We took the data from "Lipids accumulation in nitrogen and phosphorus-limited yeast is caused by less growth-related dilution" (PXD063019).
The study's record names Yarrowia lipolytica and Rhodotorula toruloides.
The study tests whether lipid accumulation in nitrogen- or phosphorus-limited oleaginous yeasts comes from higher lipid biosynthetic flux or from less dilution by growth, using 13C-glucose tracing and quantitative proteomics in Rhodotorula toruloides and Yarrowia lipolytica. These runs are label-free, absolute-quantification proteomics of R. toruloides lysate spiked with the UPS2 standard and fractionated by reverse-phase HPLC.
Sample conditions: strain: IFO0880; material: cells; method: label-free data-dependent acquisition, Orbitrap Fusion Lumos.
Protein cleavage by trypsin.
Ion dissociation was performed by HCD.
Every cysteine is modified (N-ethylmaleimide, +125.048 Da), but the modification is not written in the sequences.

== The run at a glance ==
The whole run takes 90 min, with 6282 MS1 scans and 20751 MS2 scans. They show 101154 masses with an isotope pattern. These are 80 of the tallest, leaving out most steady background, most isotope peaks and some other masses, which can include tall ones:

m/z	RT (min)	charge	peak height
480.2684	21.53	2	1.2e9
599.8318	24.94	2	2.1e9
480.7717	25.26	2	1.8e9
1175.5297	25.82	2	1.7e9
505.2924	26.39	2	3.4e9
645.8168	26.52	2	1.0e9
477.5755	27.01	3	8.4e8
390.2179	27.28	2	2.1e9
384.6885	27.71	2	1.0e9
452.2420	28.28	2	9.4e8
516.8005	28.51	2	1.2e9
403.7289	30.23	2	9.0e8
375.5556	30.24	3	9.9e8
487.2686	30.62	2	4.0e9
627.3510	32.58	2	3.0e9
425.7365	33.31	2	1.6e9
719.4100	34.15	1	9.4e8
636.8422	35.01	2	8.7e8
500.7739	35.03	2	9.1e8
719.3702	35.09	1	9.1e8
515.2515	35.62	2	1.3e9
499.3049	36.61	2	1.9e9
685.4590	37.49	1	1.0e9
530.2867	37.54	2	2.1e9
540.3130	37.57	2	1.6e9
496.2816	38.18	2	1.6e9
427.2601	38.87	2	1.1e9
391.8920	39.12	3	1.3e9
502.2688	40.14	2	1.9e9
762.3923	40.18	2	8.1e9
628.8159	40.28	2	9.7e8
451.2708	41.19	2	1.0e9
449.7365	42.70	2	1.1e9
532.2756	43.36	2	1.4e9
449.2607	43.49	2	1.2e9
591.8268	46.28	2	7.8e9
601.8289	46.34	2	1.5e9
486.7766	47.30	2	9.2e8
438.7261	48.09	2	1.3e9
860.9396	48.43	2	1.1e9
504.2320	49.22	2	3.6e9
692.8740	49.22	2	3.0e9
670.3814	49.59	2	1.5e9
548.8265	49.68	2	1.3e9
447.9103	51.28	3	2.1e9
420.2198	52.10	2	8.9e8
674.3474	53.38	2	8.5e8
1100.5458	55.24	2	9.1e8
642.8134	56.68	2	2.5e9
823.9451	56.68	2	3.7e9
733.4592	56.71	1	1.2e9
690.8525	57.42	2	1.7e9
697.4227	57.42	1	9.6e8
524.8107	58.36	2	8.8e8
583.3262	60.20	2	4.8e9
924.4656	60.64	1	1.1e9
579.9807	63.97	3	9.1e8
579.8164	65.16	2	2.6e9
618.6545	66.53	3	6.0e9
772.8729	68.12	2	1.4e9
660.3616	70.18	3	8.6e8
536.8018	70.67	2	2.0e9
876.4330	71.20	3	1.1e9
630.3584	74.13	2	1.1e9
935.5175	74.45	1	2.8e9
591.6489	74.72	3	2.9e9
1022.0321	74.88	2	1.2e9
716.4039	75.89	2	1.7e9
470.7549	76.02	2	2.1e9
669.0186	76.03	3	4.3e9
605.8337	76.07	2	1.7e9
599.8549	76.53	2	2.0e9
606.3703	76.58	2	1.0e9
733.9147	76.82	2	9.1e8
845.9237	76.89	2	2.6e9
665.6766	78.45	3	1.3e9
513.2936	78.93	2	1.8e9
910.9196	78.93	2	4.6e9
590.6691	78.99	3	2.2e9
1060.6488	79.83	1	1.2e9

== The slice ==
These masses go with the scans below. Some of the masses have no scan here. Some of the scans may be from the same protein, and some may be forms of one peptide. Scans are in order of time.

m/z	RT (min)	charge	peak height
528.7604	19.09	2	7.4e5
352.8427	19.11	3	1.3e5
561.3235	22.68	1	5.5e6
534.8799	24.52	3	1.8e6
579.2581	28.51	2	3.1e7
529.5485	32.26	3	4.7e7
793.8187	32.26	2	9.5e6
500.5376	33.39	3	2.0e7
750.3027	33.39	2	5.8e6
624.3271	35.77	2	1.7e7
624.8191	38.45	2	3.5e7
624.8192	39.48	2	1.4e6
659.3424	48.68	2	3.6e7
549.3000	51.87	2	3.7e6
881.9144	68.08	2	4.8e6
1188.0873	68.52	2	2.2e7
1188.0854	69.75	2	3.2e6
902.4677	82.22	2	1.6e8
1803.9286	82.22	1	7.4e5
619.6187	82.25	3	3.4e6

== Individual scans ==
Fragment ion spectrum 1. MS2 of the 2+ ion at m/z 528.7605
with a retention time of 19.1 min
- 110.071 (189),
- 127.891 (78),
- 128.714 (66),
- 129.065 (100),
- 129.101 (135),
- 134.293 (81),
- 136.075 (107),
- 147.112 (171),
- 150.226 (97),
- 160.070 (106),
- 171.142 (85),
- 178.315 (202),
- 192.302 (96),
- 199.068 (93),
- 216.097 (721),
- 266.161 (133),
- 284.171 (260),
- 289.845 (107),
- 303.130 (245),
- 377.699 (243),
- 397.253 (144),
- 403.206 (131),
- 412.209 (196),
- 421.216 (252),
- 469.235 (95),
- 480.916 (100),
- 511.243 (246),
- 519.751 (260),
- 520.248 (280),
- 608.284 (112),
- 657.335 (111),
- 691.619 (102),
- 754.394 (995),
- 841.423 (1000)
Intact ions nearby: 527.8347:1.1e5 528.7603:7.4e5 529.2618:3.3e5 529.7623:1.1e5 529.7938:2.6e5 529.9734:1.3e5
Ions assigned: 147.112 y1+ | 284.171 y2+ | 397.253 y3+ | 657.335 y5+ | 754.394 y6+ | 377.699 y6++ | 841.423 y7+ | 421.216 y7++ | 216.097 b2+ | 303.130 b3+ | 129.101 y1-H2O+ | 266.161 y2-H2O+ | 412.209 y7-H2O++ | 469.235 y8-H2O++ | 199.068 b2-NH3+ | 519.751 prec-H2O++ | 520.248 prec-NH3++ | 608.284 internal PEMIH | 110.071 immonium H
Proposed peptide: TNSPEMIHK
Assignment confidence: 99%

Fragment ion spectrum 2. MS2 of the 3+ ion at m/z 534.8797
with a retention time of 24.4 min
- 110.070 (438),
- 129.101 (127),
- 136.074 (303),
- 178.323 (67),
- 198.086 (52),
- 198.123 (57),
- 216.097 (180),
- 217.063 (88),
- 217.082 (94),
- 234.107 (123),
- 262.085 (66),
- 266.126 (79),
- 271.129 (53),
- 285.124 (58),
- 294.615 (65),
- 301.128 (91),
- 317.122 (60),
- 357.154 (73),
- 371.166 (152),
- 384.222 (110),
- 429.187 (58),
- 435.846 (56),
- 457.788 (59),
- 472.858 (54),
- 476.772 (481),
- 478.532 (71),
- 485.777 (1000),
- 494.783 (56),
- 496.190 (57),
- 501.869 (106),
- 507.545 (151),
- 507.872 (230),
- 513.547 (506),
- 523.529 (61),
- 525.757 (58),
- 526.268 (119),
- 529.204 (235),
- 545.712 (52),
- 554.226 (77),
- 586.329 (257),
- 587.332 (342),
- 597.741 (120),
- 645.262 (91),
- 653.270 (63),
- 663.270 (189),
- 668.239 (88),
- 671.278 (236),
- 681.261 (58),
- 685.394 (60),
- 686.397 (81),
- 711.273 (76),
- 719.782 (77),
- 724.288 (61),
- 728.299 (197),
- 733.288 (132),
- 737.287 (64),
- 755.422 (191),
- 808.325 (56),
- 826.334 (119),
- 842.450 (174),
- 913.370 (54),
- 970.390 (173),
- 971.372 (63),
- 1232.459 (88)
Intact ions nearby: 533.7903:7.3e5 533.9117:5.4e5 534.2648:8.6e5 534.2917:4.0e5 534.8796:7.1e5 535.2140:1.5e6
Ions assigned: 234.107 y2+ | 371.166 y3+ | 663.270 y5+ | 826.334 y6+ | 913.370 y7+ | 970.390 y8+ | 554.226 y9++ | 597.741 y10++ | 671.278 y11++ | 728.299 y12++ | 262.085 b2+ | 496.190 b4+ | 317.122 b5++ | 1232.459 b10+ | 216.097 y2-H2O+ | 217.082 y2-NH3+ | 645.262 y5-H2O+ | 808.325 y6-H2O+ | 545.712 y9-NH3++ | 719.782 y12-NH3++ | 198.086 b2-CH4SO+ | 513.547 prec-CH4SO+++ | 529.204 prec-NH3+++ | 429.187 internal YHQ | 110.070 immonium H | 136.074 immonium Y
Proposed peptide: M[Oxidation]NFSHGSYEYHQS
Assignment confidence: 99%

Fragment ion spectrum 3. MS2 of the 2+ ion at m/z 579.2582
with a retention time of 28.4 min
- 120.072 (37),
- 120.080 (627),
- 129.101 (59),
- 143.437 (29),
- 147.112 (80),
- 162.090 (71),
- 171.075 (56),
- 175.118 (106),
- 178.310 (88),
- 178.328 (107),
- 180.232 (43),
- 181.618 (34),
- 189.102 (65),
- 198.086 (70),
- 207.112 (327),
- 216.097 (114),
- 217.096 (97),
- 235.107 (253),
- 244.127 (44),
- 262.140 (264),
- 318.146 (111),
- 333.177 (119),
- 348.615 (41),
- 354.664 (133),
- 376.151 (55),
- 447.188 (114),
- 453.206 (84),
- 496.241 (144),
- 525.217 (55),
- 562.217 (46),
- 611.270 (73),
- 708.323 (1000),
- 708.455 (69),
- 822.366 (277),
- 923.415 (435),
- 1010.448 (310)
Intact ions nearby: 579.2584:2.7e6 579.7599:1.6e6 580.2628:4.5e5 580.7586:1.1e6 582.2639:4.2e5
Ions assigned: 147.112 y1+ | 262.140 y2+ | 333.177 y3+ | 496.241 y4+ | 611.270 y5+ | 708.323 y6+ | 354.664 y6++ | 822.366 y7+ | 923.415 y8+ | 1010.448 y9+ | 235.107 b2+ | 129.101 y1-H2O+ | 244.127 y2-H2O+ | 453.206 y8-H2O++ | 217.096 b2-H2O+ | 318.146 b3-H2O+ | 207.112 a2+ | 198.086 internal TN-H2O | 216.097 internal TN | 376.151 internal PDY | 447.188 internal PDYA | 562.217 internal PDYAD | 120.080 immonium F
Proposed peptide: FSTNPDYADK
Assignment confidence: 99%

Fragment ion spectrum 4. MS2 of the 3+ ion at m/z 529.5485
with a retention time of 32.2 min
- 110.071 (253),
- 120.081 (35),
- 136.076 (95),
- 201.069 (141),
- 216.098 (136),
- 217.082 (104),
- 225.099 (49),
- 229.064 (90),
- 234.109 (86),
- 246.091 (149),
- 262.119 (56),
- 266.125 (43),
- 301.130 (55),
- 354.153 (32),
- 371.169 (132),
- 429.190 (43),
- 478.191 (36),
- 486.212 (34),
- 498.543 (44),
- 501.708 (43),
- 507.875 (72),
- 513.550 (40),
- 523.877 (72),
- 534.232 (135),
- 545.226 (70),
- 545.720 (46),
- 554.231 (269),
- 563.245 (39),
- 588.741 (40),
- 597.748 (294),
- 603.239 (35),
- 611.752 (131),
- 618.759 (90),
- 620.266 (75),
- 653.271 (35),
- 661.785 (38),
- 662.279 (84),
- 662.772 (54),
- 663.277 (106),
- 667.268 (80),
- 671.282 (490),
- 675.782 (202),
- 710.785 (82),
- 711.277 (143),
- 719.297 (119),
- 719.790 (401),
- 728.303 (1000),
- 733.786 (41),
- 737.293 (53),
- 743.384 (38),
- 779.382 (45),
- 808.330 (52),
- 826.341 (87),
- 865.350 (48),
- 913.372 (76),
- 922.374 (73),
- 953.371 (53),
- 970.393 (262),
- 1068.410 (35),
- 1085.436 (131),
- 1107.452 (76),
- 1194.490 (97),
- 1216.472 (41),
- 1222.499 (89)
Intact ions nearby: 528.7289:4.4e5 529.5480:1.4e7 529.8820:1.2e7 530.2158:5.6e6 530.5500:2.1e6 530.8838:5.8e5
Against scan 2, the neutral mass is about 15.99 Da lighter. Shared peaks include that scan's y5+, y6+, y7+, y8+, y9++, y10++, y11++ and y12++. Shifted by that mass: that scan's b2+ to 246.091, b10+ to 1216.472.
Ions assigned: 234.109 y2+ | 371.169 y3+ | 534.232 y4+ | 663.277 y5+ | 826.341 y6+ | 913.372 y7+ | 970.393 y8+ | 1107.452 y9+ | 554.231 y9++ | 1194.490 y10+ | 597.748 y10++ | 671.282 y11++ | 728.303 y12++ | 246.091 b2+ | 1216.472 b10+ | 216.098 y2-H2O+ | 217.082 y2-NH3+ | 808.330 y6-H2O+ | 953.371 y8-NH3+ | 545.226 y9-H2O++ | 545.720 y9-NH3++ | 588.741 y10-H2O++ | 662.279 y11-H2O++ | 662.772 y11-NH3++ | 719.297 y12-H2O++ | 719.790 y12-NH3++ | 229.064 b2-NH3+ | 523.877 prec-NH3+++ | 225.099 internal SH | 262.119 internal NF | 266.125 internal HQ | 301.130 internal YH | 429.190 internal YHQ | 486.212 internal NFSH | 110.071 immonium H | 120.081 immonium F | 136.076 immonium Y
Proposed peptide: MNFSHGSYEYHQS
Assignment confidence: 99%

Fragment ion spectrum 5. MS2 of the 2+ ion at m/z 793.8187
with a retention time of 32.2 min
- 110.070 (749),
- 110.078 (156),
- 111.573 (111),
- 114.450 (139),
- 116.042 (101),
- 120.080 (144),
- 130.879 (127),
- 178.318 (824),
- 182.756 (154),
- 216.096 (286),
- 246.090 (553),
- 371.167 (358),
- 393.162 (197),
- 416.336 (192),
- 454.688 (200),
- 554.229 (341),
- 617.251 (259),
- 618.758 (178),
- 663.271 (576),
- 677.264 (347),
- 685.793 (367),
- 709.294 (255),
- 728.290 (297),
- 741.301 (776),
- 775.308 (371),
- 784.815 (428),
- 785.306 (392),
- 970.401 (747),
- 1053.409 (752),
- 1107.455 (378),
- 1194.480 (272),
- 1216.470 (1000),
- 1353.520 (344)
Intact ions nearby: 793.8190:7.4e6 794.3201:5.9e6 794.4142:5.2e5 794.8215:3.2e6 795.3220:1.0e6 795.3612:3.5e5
Same neutral mass as scan 4, at another charge and at about the same time. Recurring here: that scan's b10+, y3+, y5+, y8+, y9+, y9++, y10+ and y12++.
Ions assigned: 371.167 y3+ | 663.271 y5+ | 970.401 y8+ | 1107.455 y9+ | 554.229 y9++ | 1194.480 y10+ | 728.290 y12++ | 246.090 b2+ | 393.162 b3+ | 617.251 b5+ | 1053.409 b9+ | 1216.470 b10+ | 1353.520 b11+ | 677.264 b11++ | 741.301 b12++ | 216.096 y2-H2O+ | 784.815 prec-H2O++ | 785.306 prec-NH3++ | 110.070 immonium H | 120.080 immonium F
Proposed peptide: MNFSHGSYEYHQS
Assignment confidence: 99%

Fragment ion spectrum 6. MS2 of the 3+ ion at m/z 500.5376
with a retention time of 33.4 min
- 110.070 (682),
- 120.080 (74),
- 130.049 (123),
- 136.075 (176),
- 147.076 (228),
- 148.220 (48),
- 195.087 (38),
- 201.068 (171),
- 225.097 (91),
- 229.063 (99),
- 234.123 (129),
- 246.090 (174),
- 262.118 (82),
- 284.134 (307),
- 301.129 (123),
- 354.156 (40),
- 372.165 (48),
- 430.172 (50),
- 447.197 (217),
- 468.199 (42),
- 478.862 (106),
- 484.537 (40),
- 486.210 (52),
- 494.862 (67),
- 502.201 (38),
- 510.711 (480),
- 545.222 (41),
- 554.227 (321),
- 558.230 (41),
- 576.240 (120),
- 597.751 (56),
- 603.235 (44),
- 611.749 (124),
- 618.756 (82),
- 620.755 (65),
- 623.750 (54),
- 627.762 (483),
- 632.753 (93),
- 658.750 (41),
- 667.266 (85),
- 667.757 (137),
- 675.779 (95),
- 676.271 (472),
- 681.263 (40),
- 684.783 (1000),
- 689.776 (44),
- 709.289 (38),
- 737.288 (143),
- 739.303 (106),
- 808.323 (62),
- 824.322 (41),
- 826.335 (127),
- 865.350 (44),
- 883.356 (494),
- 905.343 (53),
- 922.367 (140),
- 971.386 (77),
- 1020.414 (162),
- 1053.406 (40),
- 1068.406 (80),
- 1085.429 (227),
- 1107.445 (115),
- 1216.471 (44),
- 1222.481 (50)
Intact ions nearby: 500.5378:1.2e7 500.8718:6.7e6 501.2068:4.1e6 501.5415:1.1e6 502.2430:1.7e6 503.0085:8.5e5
Relative to scan 5, this peptide measures about 87.03 Da lighter. The peaks in common include scan 5's b2+, b9+ and b10+. Moved by the same mass, divided by the ion's charge: that scan's y3+ to 284.134 (y2+ here), y5+ to 576.240 (y4+ here), y8+ to 883.356 (y7+ here), y9+ to 1020.414 (y8+ here), y9++ to 510.711 (y8++ here).
Ions assigned: 147.076 y1+ | 284.134 y2+ | 447.197 y3+ | 576.240 y4+ | 739.303 y5+ | 826.335 y6+ | 883.356 y7+ | 1020.414 y8+ | 510.711 y8++ | 1107.445 y9+ | 554.227 y9++ | 627.762 y10++ | 684.783 y11++ | 246.090 b2+ | 1053.406 b9+ | 1216.471 b10+ | 130.049 y1-NH3+ | 430.172 y3-NH3+ | 558.230 y4-H2O+ | 808.323 y6-H2O+ | 865.350 y7-H2O+ | 502.201 y8-NH3++ | 545.222 y9-H2O++ | 618.756 y10-H2O++ | 675.779 y11-H2O++ | 676.271 y11-NH3++ | 229.063 b2-NH3+ | 494.862 prec-NH3+++ | 195.087 internal HG | 225.097 internal SH | 234.123 internal NF-CO | 262.118 internal NF | 301.129 internal YH | 354.156 internal FSH-H2O | 372.165 internal FSH | 486.210 internal NFSH | 110.070 immonium H | 120.080 immonium F | 136.075 immonium Y
Proposed peptide: MNFSHGSYEYHQ
Assignment confidence: 99%

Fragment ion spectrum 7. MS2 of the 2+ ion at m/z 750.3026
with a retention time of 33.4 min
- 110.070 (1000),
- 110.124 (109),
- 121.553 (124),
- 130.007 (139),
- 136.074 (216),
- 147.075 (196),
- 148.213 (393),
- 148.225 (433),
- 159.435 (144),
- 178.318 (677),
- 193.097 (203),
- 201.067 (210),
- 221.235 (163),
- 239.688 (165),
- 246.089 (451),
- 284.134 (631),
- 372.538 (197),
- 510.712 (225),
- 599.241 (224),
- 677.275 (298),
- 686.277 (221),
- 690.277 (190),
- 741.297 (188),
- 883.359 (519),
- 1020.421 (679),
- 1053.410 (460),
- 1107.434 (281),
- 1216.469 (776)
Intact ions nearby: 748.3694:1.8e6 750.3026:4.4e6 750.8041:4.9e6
Same neutral mass as scan 6, at another charge and at about the same time. Shared peaks include that scan's b9+, b10+, y1+, y2+, y7+, y8+, y8++ and y9+.
Ions assigned: 147.075 y1+ | 284.134 y2+ | 883.359 y7+ | 1020.421 y8+ | 510.712 y8++ | 1107.434 y9+ | 246.089 b2+ | 1053.410 b9+ | 1216.469 b10+ | 677.275 b11++ | 599.241 b5-H2O+ | 741.297 prec-H2O++ | 110.070 immonium H | 136.074 immonium Y
Proposed peptide: MNFSHGSYEYHQ
Assignment confidence: 99%

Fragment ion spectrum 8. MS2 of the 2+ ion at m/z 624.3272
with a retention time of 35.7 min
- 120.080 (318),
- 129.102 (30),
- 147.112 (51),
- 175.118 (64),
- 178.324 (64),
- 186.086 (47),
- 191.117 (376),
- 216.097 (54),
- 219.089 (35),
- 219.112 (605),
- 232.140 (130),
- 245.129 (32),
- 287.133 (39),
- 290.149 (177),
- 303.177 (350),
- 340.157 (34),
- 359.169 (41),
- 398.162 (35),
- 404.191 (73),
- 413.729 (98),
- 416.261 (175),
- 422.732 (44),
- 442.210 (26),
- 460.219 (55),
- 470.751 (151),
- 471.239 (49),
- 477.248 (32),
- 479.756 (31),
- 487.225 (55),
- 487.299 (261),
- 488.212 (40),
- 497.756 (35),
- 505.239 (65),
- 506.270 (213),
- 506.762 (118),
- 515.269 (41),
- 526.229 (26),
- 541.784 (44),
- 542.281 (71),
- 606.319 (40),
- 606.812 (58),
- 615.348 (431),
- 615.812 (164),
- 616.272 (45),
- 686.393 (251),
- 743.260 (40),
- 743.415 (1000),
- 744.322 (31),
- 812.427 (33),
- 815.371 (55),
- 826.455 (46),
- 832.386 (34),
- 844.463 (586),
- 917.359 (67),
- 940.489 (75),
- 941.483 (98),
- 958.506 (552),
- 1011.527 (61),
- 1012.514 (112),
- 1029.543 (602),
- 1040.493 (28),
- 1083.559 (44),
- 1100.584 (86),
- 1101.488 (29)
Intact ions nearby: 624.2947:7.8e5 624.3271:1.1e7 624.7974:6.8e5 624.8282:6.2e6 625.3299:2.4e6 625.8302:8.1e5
Ions assigned: 175.118 y1+ | 232.140 y2+ | 303.177 y3+ | 416.261 y4+ | 487.299 y5+ | 686.393 y7+ | 743.415 y8+ | 844.463 y9+ | 422.732 y9++ | 958.506 y10+ | 479.756 y10++ | 1029.543 y11+ | 515.269 y11++ | 1100.584 y12+ | 219.112 b2+ | 290.149 b3+ | 404.191 b4+ | 505.239 b5+ | 832.386 b9+ | 826.455 y9-H2O+ | 413.729 y9-H2O++ | 940.489 y10-H2O+ | 941.483 y10-NH3+ | 470.751 y10-H2O++ | 471.239 y10-NH3++ | 1011.527 y11-H2O+ | 1012.514 y11-NH3+ | 506.270 y11-H2O++ | 506.762 y11-NH3++ | 1083.559 y12-NH3+ | 541.784 y12-H2O++ | 542.281 y12-NH3++ | 487.225 b5-H2O+ | 488.212 b5-NH3+ | 616.272 b7-NH3+ | 744.322 b8-NH3+ | 815.371 b9-NH3+ | 191.117 a2+ | 477.248 a5+ | 615.812 prec-NH3++ | 186.086 internal AN | 216.097 internal NT | 287.133 internal ANT | 120.080 immonium F
Proposed peptide: FAANTGAQAIAGR
Assignment confidence: 99%

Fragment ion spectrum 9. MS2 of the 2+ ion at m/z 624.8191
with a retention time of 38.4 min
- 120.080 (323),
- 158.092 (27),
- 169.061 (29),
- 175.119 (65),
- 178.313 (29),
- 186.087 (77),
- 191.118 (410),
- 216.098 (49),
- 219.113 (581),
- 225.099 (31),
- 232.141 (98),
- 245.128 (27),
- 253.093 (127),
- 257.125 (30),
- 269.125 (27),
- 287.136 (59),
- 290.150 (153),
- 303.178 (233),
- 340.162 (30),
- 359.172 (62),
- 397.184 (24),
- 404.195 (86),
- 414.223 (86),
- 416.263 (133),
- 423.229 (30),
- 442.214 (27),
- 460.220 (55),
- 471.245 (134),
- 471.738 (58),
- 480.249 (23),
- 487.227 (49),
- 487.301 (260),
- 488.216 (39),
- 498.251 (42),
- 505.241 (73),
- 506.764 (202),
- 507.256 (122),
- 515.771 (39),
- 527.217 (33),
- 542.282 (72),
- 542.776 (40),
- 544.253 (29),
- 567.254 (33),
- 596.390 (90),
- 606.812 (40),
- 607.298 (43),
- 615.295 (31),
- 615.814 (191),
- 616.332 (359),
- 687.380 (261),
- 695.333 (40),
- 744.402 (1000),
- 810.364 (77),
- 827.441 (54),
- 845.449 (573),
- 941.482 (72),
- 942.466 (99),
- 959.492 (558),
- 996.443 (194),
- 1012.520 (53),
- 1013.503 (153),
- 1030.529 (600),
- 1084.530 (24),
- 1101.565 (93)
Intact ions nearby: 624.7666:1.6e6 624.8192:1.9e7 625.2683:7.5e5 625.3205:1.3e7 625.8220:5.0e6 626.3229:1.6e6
Compared with scan 8, this peptide measures about 0.98 Da heavier. The peaks in common include scan 8's b3+, b4+, b5+, y1+, y2+, y3+, y4+ and y5+. Shifted by that mass, divided by the ion's charge: that scan's y7+ to 687.380, y8+ to 744.402, y9+ to 845.449, y9++ to 423.229, y10+ to 959.492.
Ions assigned: 175.119 y1+ | 232.141 y2+ | 303.178 y3+ | 416.263 y4+ | 487.301 y5+ | 687.380 y7+ | 744.402 y8+ | 845.449 y9+ | 423.229 y9++ | 959.492 y10+ | 480.249 y10++ | 1030.529 y11+ | 515.771 y11++ | 1101.565 y12+ | 219.113 b2+ | 290.150 b3+ | 404.195 b4+ | 505.241 b5+ | 158.092 y1-NH3+ | 827.441 y9-H2O+ | 414.223 y9-H2O++ | 941.482 y10-H2O+ | 942.466 y10-NH3+ | 471.245 y10-H2O++ | 471.738 y10-NH3++ | 1012.520 y11-H2O+ | 1013.503 y11-NH3+ | 506.764 y11-H2O++ | 507.256 y11-NH3++ | 542.282 y12-H2O++ | 542.776 y12-NH3++ | 487.227 b5-H2O+ | 488.216 b5-NH3+ | 544.253 b6-H2O+ | 615.295 b7-H2O+ | 191.118 a2+ | 615.814 prec-H2O++ | 186.087 internal AN | 216.098 internal NT | 257.125 internal AAN | 269.125 internal ANT-H2O | 287.136 internal ANT | 120.080 immonium F
Proposed peptide: FAANTGAQ[Deamidated]AIAGR
Assignment confidence: 99%

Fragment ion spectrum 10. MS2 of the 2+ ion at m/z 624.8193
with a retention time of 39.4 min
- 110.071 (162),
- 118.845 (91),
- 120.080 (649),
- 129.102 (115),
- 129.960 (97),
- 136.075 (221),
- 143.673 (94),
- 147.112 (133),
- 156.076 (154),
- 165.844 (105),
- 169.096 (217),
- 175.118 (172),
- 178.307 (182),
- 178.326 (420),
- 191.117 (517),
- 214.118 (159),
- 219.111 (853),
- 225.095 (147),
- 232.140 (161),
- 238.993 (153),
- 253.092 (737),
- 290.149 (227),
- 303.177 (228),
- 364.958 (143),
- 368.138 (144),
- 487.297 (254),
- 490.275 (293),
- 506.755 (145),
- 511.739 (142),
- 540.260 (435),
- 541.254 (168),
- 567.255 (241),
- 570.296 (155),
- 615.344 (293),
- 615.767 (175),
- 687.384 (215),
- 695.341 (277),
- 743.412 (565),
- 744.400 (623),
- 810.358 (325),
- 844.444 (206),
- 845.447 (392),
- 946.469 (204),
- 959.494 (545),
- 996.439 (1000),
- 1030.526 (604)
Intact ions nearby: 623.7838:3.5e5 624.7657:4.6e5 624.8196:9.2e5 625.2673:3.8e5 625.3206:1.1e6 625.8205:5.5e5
The same precursor as scan 9. Shared peaks include that scan's y2+, y3+, y5+, y7+, y8+, y9+, y10+ and y11+.
Ions assigned: 175.118 y1+ | 232.140 y2+ | 303.177 y3+ | 487.297 y5+ | 687.384 y7+ | 744.400 y8+ | 845.447 y9+ | 959.494 y10+ | 1030.526 y11+ | 219.111 b2+ | 290.149 b3+ | 946.469 b10+ | 506.755 y11-H2O++ | 191.117 a2+ | 120.080 immonium F
Proposed peptide: FAANTGAQ[Deamidated]AIAGR
Assignment confidence: 95%

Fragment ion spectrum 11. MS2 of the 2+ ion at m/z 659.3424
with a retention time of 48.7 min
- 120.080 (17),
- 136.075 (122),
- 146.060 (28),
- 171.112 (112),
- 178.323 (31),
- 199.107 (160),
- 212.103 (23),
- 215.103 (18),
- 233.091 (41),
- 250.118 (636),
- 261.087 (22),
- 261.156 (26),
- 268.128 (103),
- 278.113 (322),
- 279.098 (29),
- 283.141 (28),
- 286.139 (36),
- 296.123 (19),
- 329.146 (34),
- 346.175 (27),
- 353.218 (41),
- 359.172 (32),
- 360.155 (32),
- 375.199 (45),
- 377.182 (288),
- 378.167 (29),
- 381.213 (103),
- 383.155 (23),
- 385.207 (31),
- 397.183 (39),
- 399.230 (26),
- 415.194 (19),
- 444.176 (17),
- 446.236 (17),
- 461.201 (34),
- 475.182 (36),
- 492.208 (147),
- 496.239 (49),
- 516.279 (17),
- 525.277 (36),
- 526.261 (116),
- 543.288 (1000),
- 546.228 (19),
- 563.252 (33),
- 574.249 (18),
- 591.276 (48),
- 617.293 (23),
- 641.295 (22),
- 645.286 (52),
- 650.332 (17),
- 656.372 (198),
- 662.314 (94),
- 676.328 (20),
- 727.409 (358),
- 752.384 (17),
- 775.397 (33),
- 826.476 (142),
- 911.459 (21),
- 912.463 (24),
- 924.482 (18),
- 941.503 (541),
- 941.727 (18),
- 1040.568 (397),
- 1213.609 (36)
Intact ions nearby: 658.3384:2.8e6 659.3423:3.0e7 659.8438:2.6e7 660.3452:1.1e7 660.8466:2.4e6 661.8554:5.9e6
Ions assigned: 261.156 y2+ | 375.199 y3+ | 446.236 y4+ | 543.288 y5+ | 656.372 y6+ | 727.409 y7+ | 826.476 y8+ | 941.503 y9+ | 1040.568 y10+ | 278.113 b2+ | 377.182 b3+ | 492.208 b4+ | 591.276 b5+ | 662.314 b6+ | 775.397 b7+ | 526.261 y5-NH3+ | 924.482 y9-NH3+ | 261.087 b2-NH3+ | 359.172 b3-H2O+ | 360.155 b3-NH3+ | 475.182 b4-NH3+ | 574.249 b5-NH3+ | 645.286 b6-NH3+ | 250.118 a2+ | 650.332 prec-H2O++ | 171.112 internal VA | 215.103 internal VD | 283.141 internal PAN | 286.139 internal DVA | 353.218 internal AIPA | 378.167 internal YVD | 385.207 internal VDVA | 397.183 internal PANN | 136.075 immonium Y
Proposed peptide: NYVDVAIPANNK
Assignment confidence: 99%

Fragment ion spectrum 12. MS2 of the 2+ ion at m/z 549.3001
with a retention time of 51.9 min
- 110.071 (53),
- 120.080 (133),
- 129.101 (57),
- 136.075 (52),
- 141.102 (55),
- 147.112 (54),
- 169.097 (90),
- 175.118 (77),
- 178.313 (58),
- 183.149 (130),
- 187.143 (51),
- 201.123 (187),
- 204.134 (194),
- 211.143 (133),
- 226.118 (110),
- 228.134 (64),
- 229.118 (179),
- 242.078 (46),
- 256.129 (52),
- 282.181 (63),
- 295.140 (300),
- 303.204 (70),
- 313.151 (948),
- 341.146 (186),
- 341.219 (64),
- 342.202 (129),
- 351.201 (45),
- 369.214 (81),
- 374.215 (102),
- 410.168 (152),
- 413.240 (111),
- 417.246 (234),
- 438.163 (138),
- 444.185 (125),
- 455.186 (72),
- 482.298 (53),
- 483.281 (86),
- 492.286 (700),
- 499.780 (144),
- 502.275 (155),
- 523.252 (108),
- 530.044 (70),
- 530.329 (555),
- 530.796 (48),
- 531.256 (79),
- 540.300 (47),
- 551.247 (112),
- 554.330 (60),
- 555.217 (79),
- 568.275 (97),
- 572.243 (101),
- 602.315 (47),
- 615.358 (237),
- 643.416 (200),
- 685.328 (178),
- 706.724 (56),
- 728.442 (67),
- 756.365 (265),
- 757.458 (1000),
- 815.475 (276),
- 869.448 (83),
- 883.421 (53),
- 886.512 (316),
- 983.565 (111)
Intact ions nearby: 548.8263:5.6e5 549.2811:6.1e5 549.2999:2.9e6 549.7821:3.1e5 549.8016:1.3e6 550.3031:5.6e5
Ions assigned: 147.112 y1+ | 204.134 y2+ | 303.204 y3+ | 417.246 y4+ | 530.329 y5+ | 643.416 y6+ | 757.458 y7+ | 242.078 b3+ | 341.146 b4+ | 455.186 b5+ | 568.275 b6+ | 129.101 y1-H2O+ | 438.163 b5-NH3+ | 551.247 b6-NH3+ | 313.151 a4+ | 540.300 prec-H2O++ | 341.219 internal NII
Proposed peptide: SD[Dehydrated]GVNIINVGK
Assignment confidence: 50%
Other candidates: S[Dehydrated]DGVNIINVGK 40%

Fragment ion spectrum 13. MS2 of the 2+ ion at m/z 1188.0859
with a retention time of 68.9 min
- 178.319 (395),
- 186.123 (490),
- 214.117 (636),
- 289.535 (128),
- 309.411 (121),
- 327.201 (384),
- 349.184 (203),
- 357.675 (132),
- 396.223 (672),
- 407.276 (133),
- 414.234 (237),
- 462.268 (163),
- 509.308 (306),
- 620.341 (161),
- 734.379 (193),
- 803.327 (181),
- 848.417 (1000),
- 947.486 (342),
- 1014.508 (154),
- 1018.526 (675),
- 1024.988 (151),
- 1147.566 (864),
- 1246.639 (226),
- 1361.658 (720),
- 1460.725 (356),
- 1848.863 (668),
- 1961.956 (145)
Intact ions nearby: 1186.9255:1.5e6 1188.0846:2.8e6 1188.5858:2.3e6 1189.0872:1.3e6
Ions assigned: 349.184 y3+ | 462.268 y4+ | 620.341 y6+ | 734.379 y7+ | 848.417 y8+ | 947.486 y9+ | 1018.526 y10+ | 1147.566 y11+ | 1246.639 y12+ | 1361.658 y13+ | 1460.725 y14+ | 1848.863 y18+ | 1961.956 y19+ | 1024.988 y20++ | 214.117 b2+ | 327.201 b3+ | 414.234 b4+ | 1014.508 b10+ | 396.223 b4-H2O+ | 509.308 b5-H2O+ | 186.123 a2+
Proposed peptide: NVISIGSDEVDVEAVNNGTLSSR
Assignment confidence: 99%

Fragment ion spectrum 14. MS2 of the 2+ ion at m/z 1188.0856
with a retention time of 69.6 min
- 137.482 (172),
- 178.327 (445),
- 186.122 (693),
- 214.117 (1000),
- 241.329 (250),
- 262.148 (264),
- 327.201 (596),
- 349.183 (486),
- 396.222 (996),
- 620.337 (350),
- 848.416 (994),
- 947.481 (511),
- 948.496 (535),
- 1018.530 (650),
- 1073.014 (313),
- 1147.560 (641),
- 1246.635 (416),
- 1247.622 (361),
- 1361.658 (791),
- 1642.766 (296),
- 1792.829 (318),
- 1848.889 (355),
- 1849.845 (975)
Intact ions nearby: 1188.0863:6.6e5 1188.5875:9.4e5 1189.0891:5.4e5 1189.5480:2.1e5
Same precursor as scan 13. Shared peaks include that scan's y6+, y8+, y9+, y10+, y11+, y12+, y13+ and y18+.
Ions assigned: 262.148 y2+ | 349.183 y3+ | 620.337 y6+ | 848.416 y8+ | 947.481 y9+ | 1018.530 y10+ | 1147.560 y11+ | 1246.635 y12+ | 1361.658 y13+ | 1848.889 y18+ | 214.117 b2+ | 327.201 b3+ | 1073.014 y21-NH3++ | 396.222 b4-H2O+ | 186.122 a2+
Proposed peptide: NVISIGSDEVDVEAVNNGTLSSR
Assignment confidence: 99%

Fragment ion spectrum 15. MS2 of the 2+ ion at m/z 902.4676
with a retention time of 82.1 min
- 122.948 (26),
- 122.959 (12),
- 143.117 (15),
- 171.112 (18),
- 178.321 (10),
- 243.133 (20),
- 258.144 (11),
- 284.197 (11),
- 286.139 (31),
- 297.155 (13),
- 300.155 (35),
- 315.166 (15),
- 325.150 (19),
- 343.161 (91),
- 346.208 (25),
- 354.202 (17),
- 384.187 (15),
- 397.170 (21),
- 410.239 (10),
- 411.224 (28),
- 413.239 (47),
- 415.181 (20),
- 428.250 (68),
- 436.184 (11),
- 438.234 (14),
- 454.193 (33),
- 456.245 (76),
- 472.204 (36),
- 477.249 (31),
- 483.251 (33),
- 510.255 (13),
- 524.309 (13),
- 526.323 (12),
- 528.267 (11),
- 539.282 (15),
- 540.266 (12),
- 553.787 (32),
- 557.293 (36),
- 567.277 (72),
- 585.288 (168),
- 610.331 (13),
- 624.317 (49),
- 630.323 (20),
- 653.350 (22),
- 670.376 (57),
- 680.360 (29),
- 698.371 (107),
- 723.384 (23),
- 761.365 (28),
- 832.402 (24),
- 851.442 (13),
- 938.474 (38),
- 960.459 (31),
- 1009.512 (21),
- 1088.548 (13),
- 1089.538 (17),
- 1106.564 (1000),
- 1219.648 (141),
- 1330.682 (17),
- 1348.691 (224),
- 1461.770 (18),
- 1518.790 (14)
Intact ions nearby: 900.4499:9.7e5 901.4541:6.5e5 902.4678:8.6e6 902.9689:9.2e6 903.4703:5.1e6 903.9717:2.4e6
Ions assigned: 346.208 y3+ | 477.249 y4+ | 624.317 y5+ | 723.384 y6+ | 851.442 y7+ | 938.474 y8+ | 1009.512 y9+ | 1106.564 y10+ | 553.787 y10++ | 1219.648 y11+ | 610.331 y11++ | 1348.691 y12+ | 1461.770 y13+ | 1518.790 y14+ | 286.139 b3+ | 343.161 b4+ | 456.245 b5+ | 585.288 b6+ | 698.371 b7+ | 1088.548 y10-H2O+ | 1089.538 y10-NH3+ | 1330.682 y12-H2O+ | 325.150 b4-H2O+ | 438.234 b5-H2O+ | 567.277 b6-H2O+ | 680.360 b7-H2O+ | 258.144 a3+ | 315.166 a4+ | 428.250 a5+ | 557.293 a6+ | 670.376 a7+ | 143.117 internal LG-CO | 171.112 internal LG | 243.133 internal IE | 284.197 internal LGI | 300.155 internal GIE | 384.187 internal PASQ | 411.224 internal EIPA | 413.239 internal LGIE | 630.323 internal PASQVF
Proposed peptide: GDLGIEIPASQVFMAQK
Assignment confidence: 99%

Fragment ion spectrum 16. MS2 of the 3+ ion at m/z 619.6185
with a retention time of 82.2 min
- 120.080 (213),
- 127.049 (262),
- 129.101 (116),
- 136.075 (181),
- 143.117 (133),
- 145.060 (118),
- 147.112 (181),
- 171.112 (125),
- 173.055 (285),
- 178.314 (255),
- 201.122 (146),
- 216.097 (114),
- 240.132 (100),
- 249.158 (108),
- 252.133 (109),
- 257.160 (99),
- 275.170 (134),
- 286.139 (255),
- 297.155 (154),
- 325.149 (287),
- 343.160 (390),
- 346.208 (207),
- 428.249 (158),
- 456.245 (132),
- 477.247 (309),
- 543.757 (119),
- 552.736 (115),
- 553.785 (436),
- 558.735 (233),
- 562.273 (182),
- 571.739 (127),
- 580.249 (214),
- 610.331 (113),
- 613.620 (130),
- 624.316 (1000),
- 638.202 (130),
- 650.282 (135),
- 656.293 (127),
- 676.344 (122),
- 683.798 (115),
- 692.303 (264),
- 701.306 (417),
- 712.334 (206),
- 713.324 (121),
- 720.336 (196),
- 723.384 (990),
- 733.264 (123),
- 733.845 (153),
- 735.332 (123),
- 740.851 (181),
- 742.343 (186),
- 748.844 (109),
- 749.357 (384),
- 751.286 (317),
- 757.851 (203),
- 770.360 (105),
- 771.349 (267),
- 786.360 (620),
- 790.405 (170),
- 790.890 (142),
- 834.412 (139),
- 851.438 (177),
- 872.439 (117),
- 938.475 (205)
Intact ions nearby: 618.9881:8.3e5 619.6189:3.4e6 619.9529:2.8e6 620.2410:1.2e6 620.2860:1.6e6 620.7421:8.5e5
Against scan 15, the neutral mass is about 52.91 Da heavier. Shared peaks include that scan's y3+, y4+, y5+, y6+, y7+, y8+, y10++ and y11++. Shifted by that mass: scan 15's b6+ to 638.202, b7+ to 751.286.
Ions assigned: 147.112 y1+ | 275.170 y2+ | 346.208 y3+ | 477.247 y4+ | 624.316 y5+ | 723.384 y6+ | 851.438 y7+ | 938.475 y8+ | 553.785 y10++ | 610.331 y11++ | 701.306 y12++ | 757.851 y13++ | 786.360 y14++ | 173.055 b2+ | 286.139 b3+ | 343.160 b4+ | 456.245 b5+ | 638.202 b6+ | 751.286 b7+ | 129.101 y1-H2O+ | 257.160 y2-H2O+ | 834.412 y7-NH3+ | 692.303 y12-H2O++ | 748.844 y13-H2O++ | 325.149 b4-H2O+ | 733.264 b7-H2O+ | 145.060 a2+ | 428.249 a5+ | 613.620 prec-H2O+++ | 143.117 internal LG-CO | 171.112 internal LG | 216.097 internal SQ | 120.080 immonium F
Proposed peptide: GDLGIEIPASQVFMAQK + an iron(III) ion in place of three protons (+52.911 Da) (site open)
Assignment confidence: 90%

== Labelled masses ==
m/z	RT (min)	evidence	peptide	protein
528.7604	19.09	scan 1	TNSPEMIHK	Pyruvate kinase (A0A0K3CAL1)
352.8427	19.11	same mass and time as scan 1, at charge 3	TNSPEMIHK	Pyruvate kinase (A0A0K3CAL1)
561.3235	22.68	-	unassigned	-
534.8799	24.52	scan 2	M[Oxidation]NFSHGSYEYHQS	Pyruvate kinase (A0A0K3CAL1)
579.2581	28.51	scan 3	FSTNPDYADK	Pyruvate kinase (A0A0K3CAL1)
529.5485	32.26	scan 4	MNFSHGSYEYHQS	Pyruvate kinase (A0A0K3CAL1)
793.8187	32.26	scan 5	MNFSHGSYEYHQS	Pyruvate kinase (A0A0K3CAL1)
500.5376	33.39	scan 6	MNFSHGSYEYHQ	Pyruvate kinase (A0A0K3CAL1)
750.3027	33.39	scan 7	MNFSHGSYEYHQ	Pyruvate kinase (A0A0K3CAL1)
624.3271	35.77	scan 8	FAANTGAQAIAGR	Small ribosomal subunit protein uS2 (A0A061AVR2)
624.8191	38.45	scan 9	FAANTGAQ[Deamidated]AIAGR	Small ribosomal subunit protein uS2 (A0A061AVR2)
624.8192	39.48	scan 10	FAANTGAQ[Deamidated]AIAGR	Small ribosomal subunit protein uS2 (A0A061AVR2)
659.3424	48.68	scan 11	NYVDVAIPANNK	Small ribosomal subunit protein uS2 (A0A061AVR2)
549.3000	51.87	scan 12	SD[Dehydrated]GVNIINVGK (site uncertain)	Small ribosomal subunit protein uS2 (A0A061AVR2)
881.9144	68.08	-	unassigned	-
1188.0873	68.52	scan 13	NVISIGSDEVDVEAVNNGTLSSR	Pyruvate kinase (A0A0K3CAL1)
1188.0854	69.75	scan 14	NVISIGSDEVDVEAVNNGTLSSR	Pyruvate kinase (A0A0K3CAL1)
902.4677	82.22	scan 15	GDLGIEIPASQVFMAQK	Pyruvate kinase (A0A0K3CAL1)
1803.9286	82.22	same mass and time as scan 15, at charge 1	GDLGIEIPASQVFMAQK	Pyruvate kinase (A0A0K3CAL1)
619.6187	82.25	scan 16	GDLGIEIPASQVFMAQK and an iron(III) ion in place of three protons (+52.911 Da), position not fixed by the fragments	Pyruvate kinase (A0A0K3CAL1)

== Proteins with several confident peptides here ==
- Scans 1, 2, 3, 4, 5, 6, 7, 13, 14, 15 and 16: 6 peptides of Pyruvate kinase (FGENESH: predicted gene_3.225, A0A0K3CAL1). These scans cover residues 45-53, 64-76, 125-134, 167-189 and 278-294 of its 529 residues.
- Scans 8, 9, 10, 11 and 12: 3 peptides of Small ribosomal subunit protein uS2 (FGENESH: predicted gene_3.346, A0A061AVR2). These scans cover residues 45-55, 92-104 and 157-168 of its 293 residues.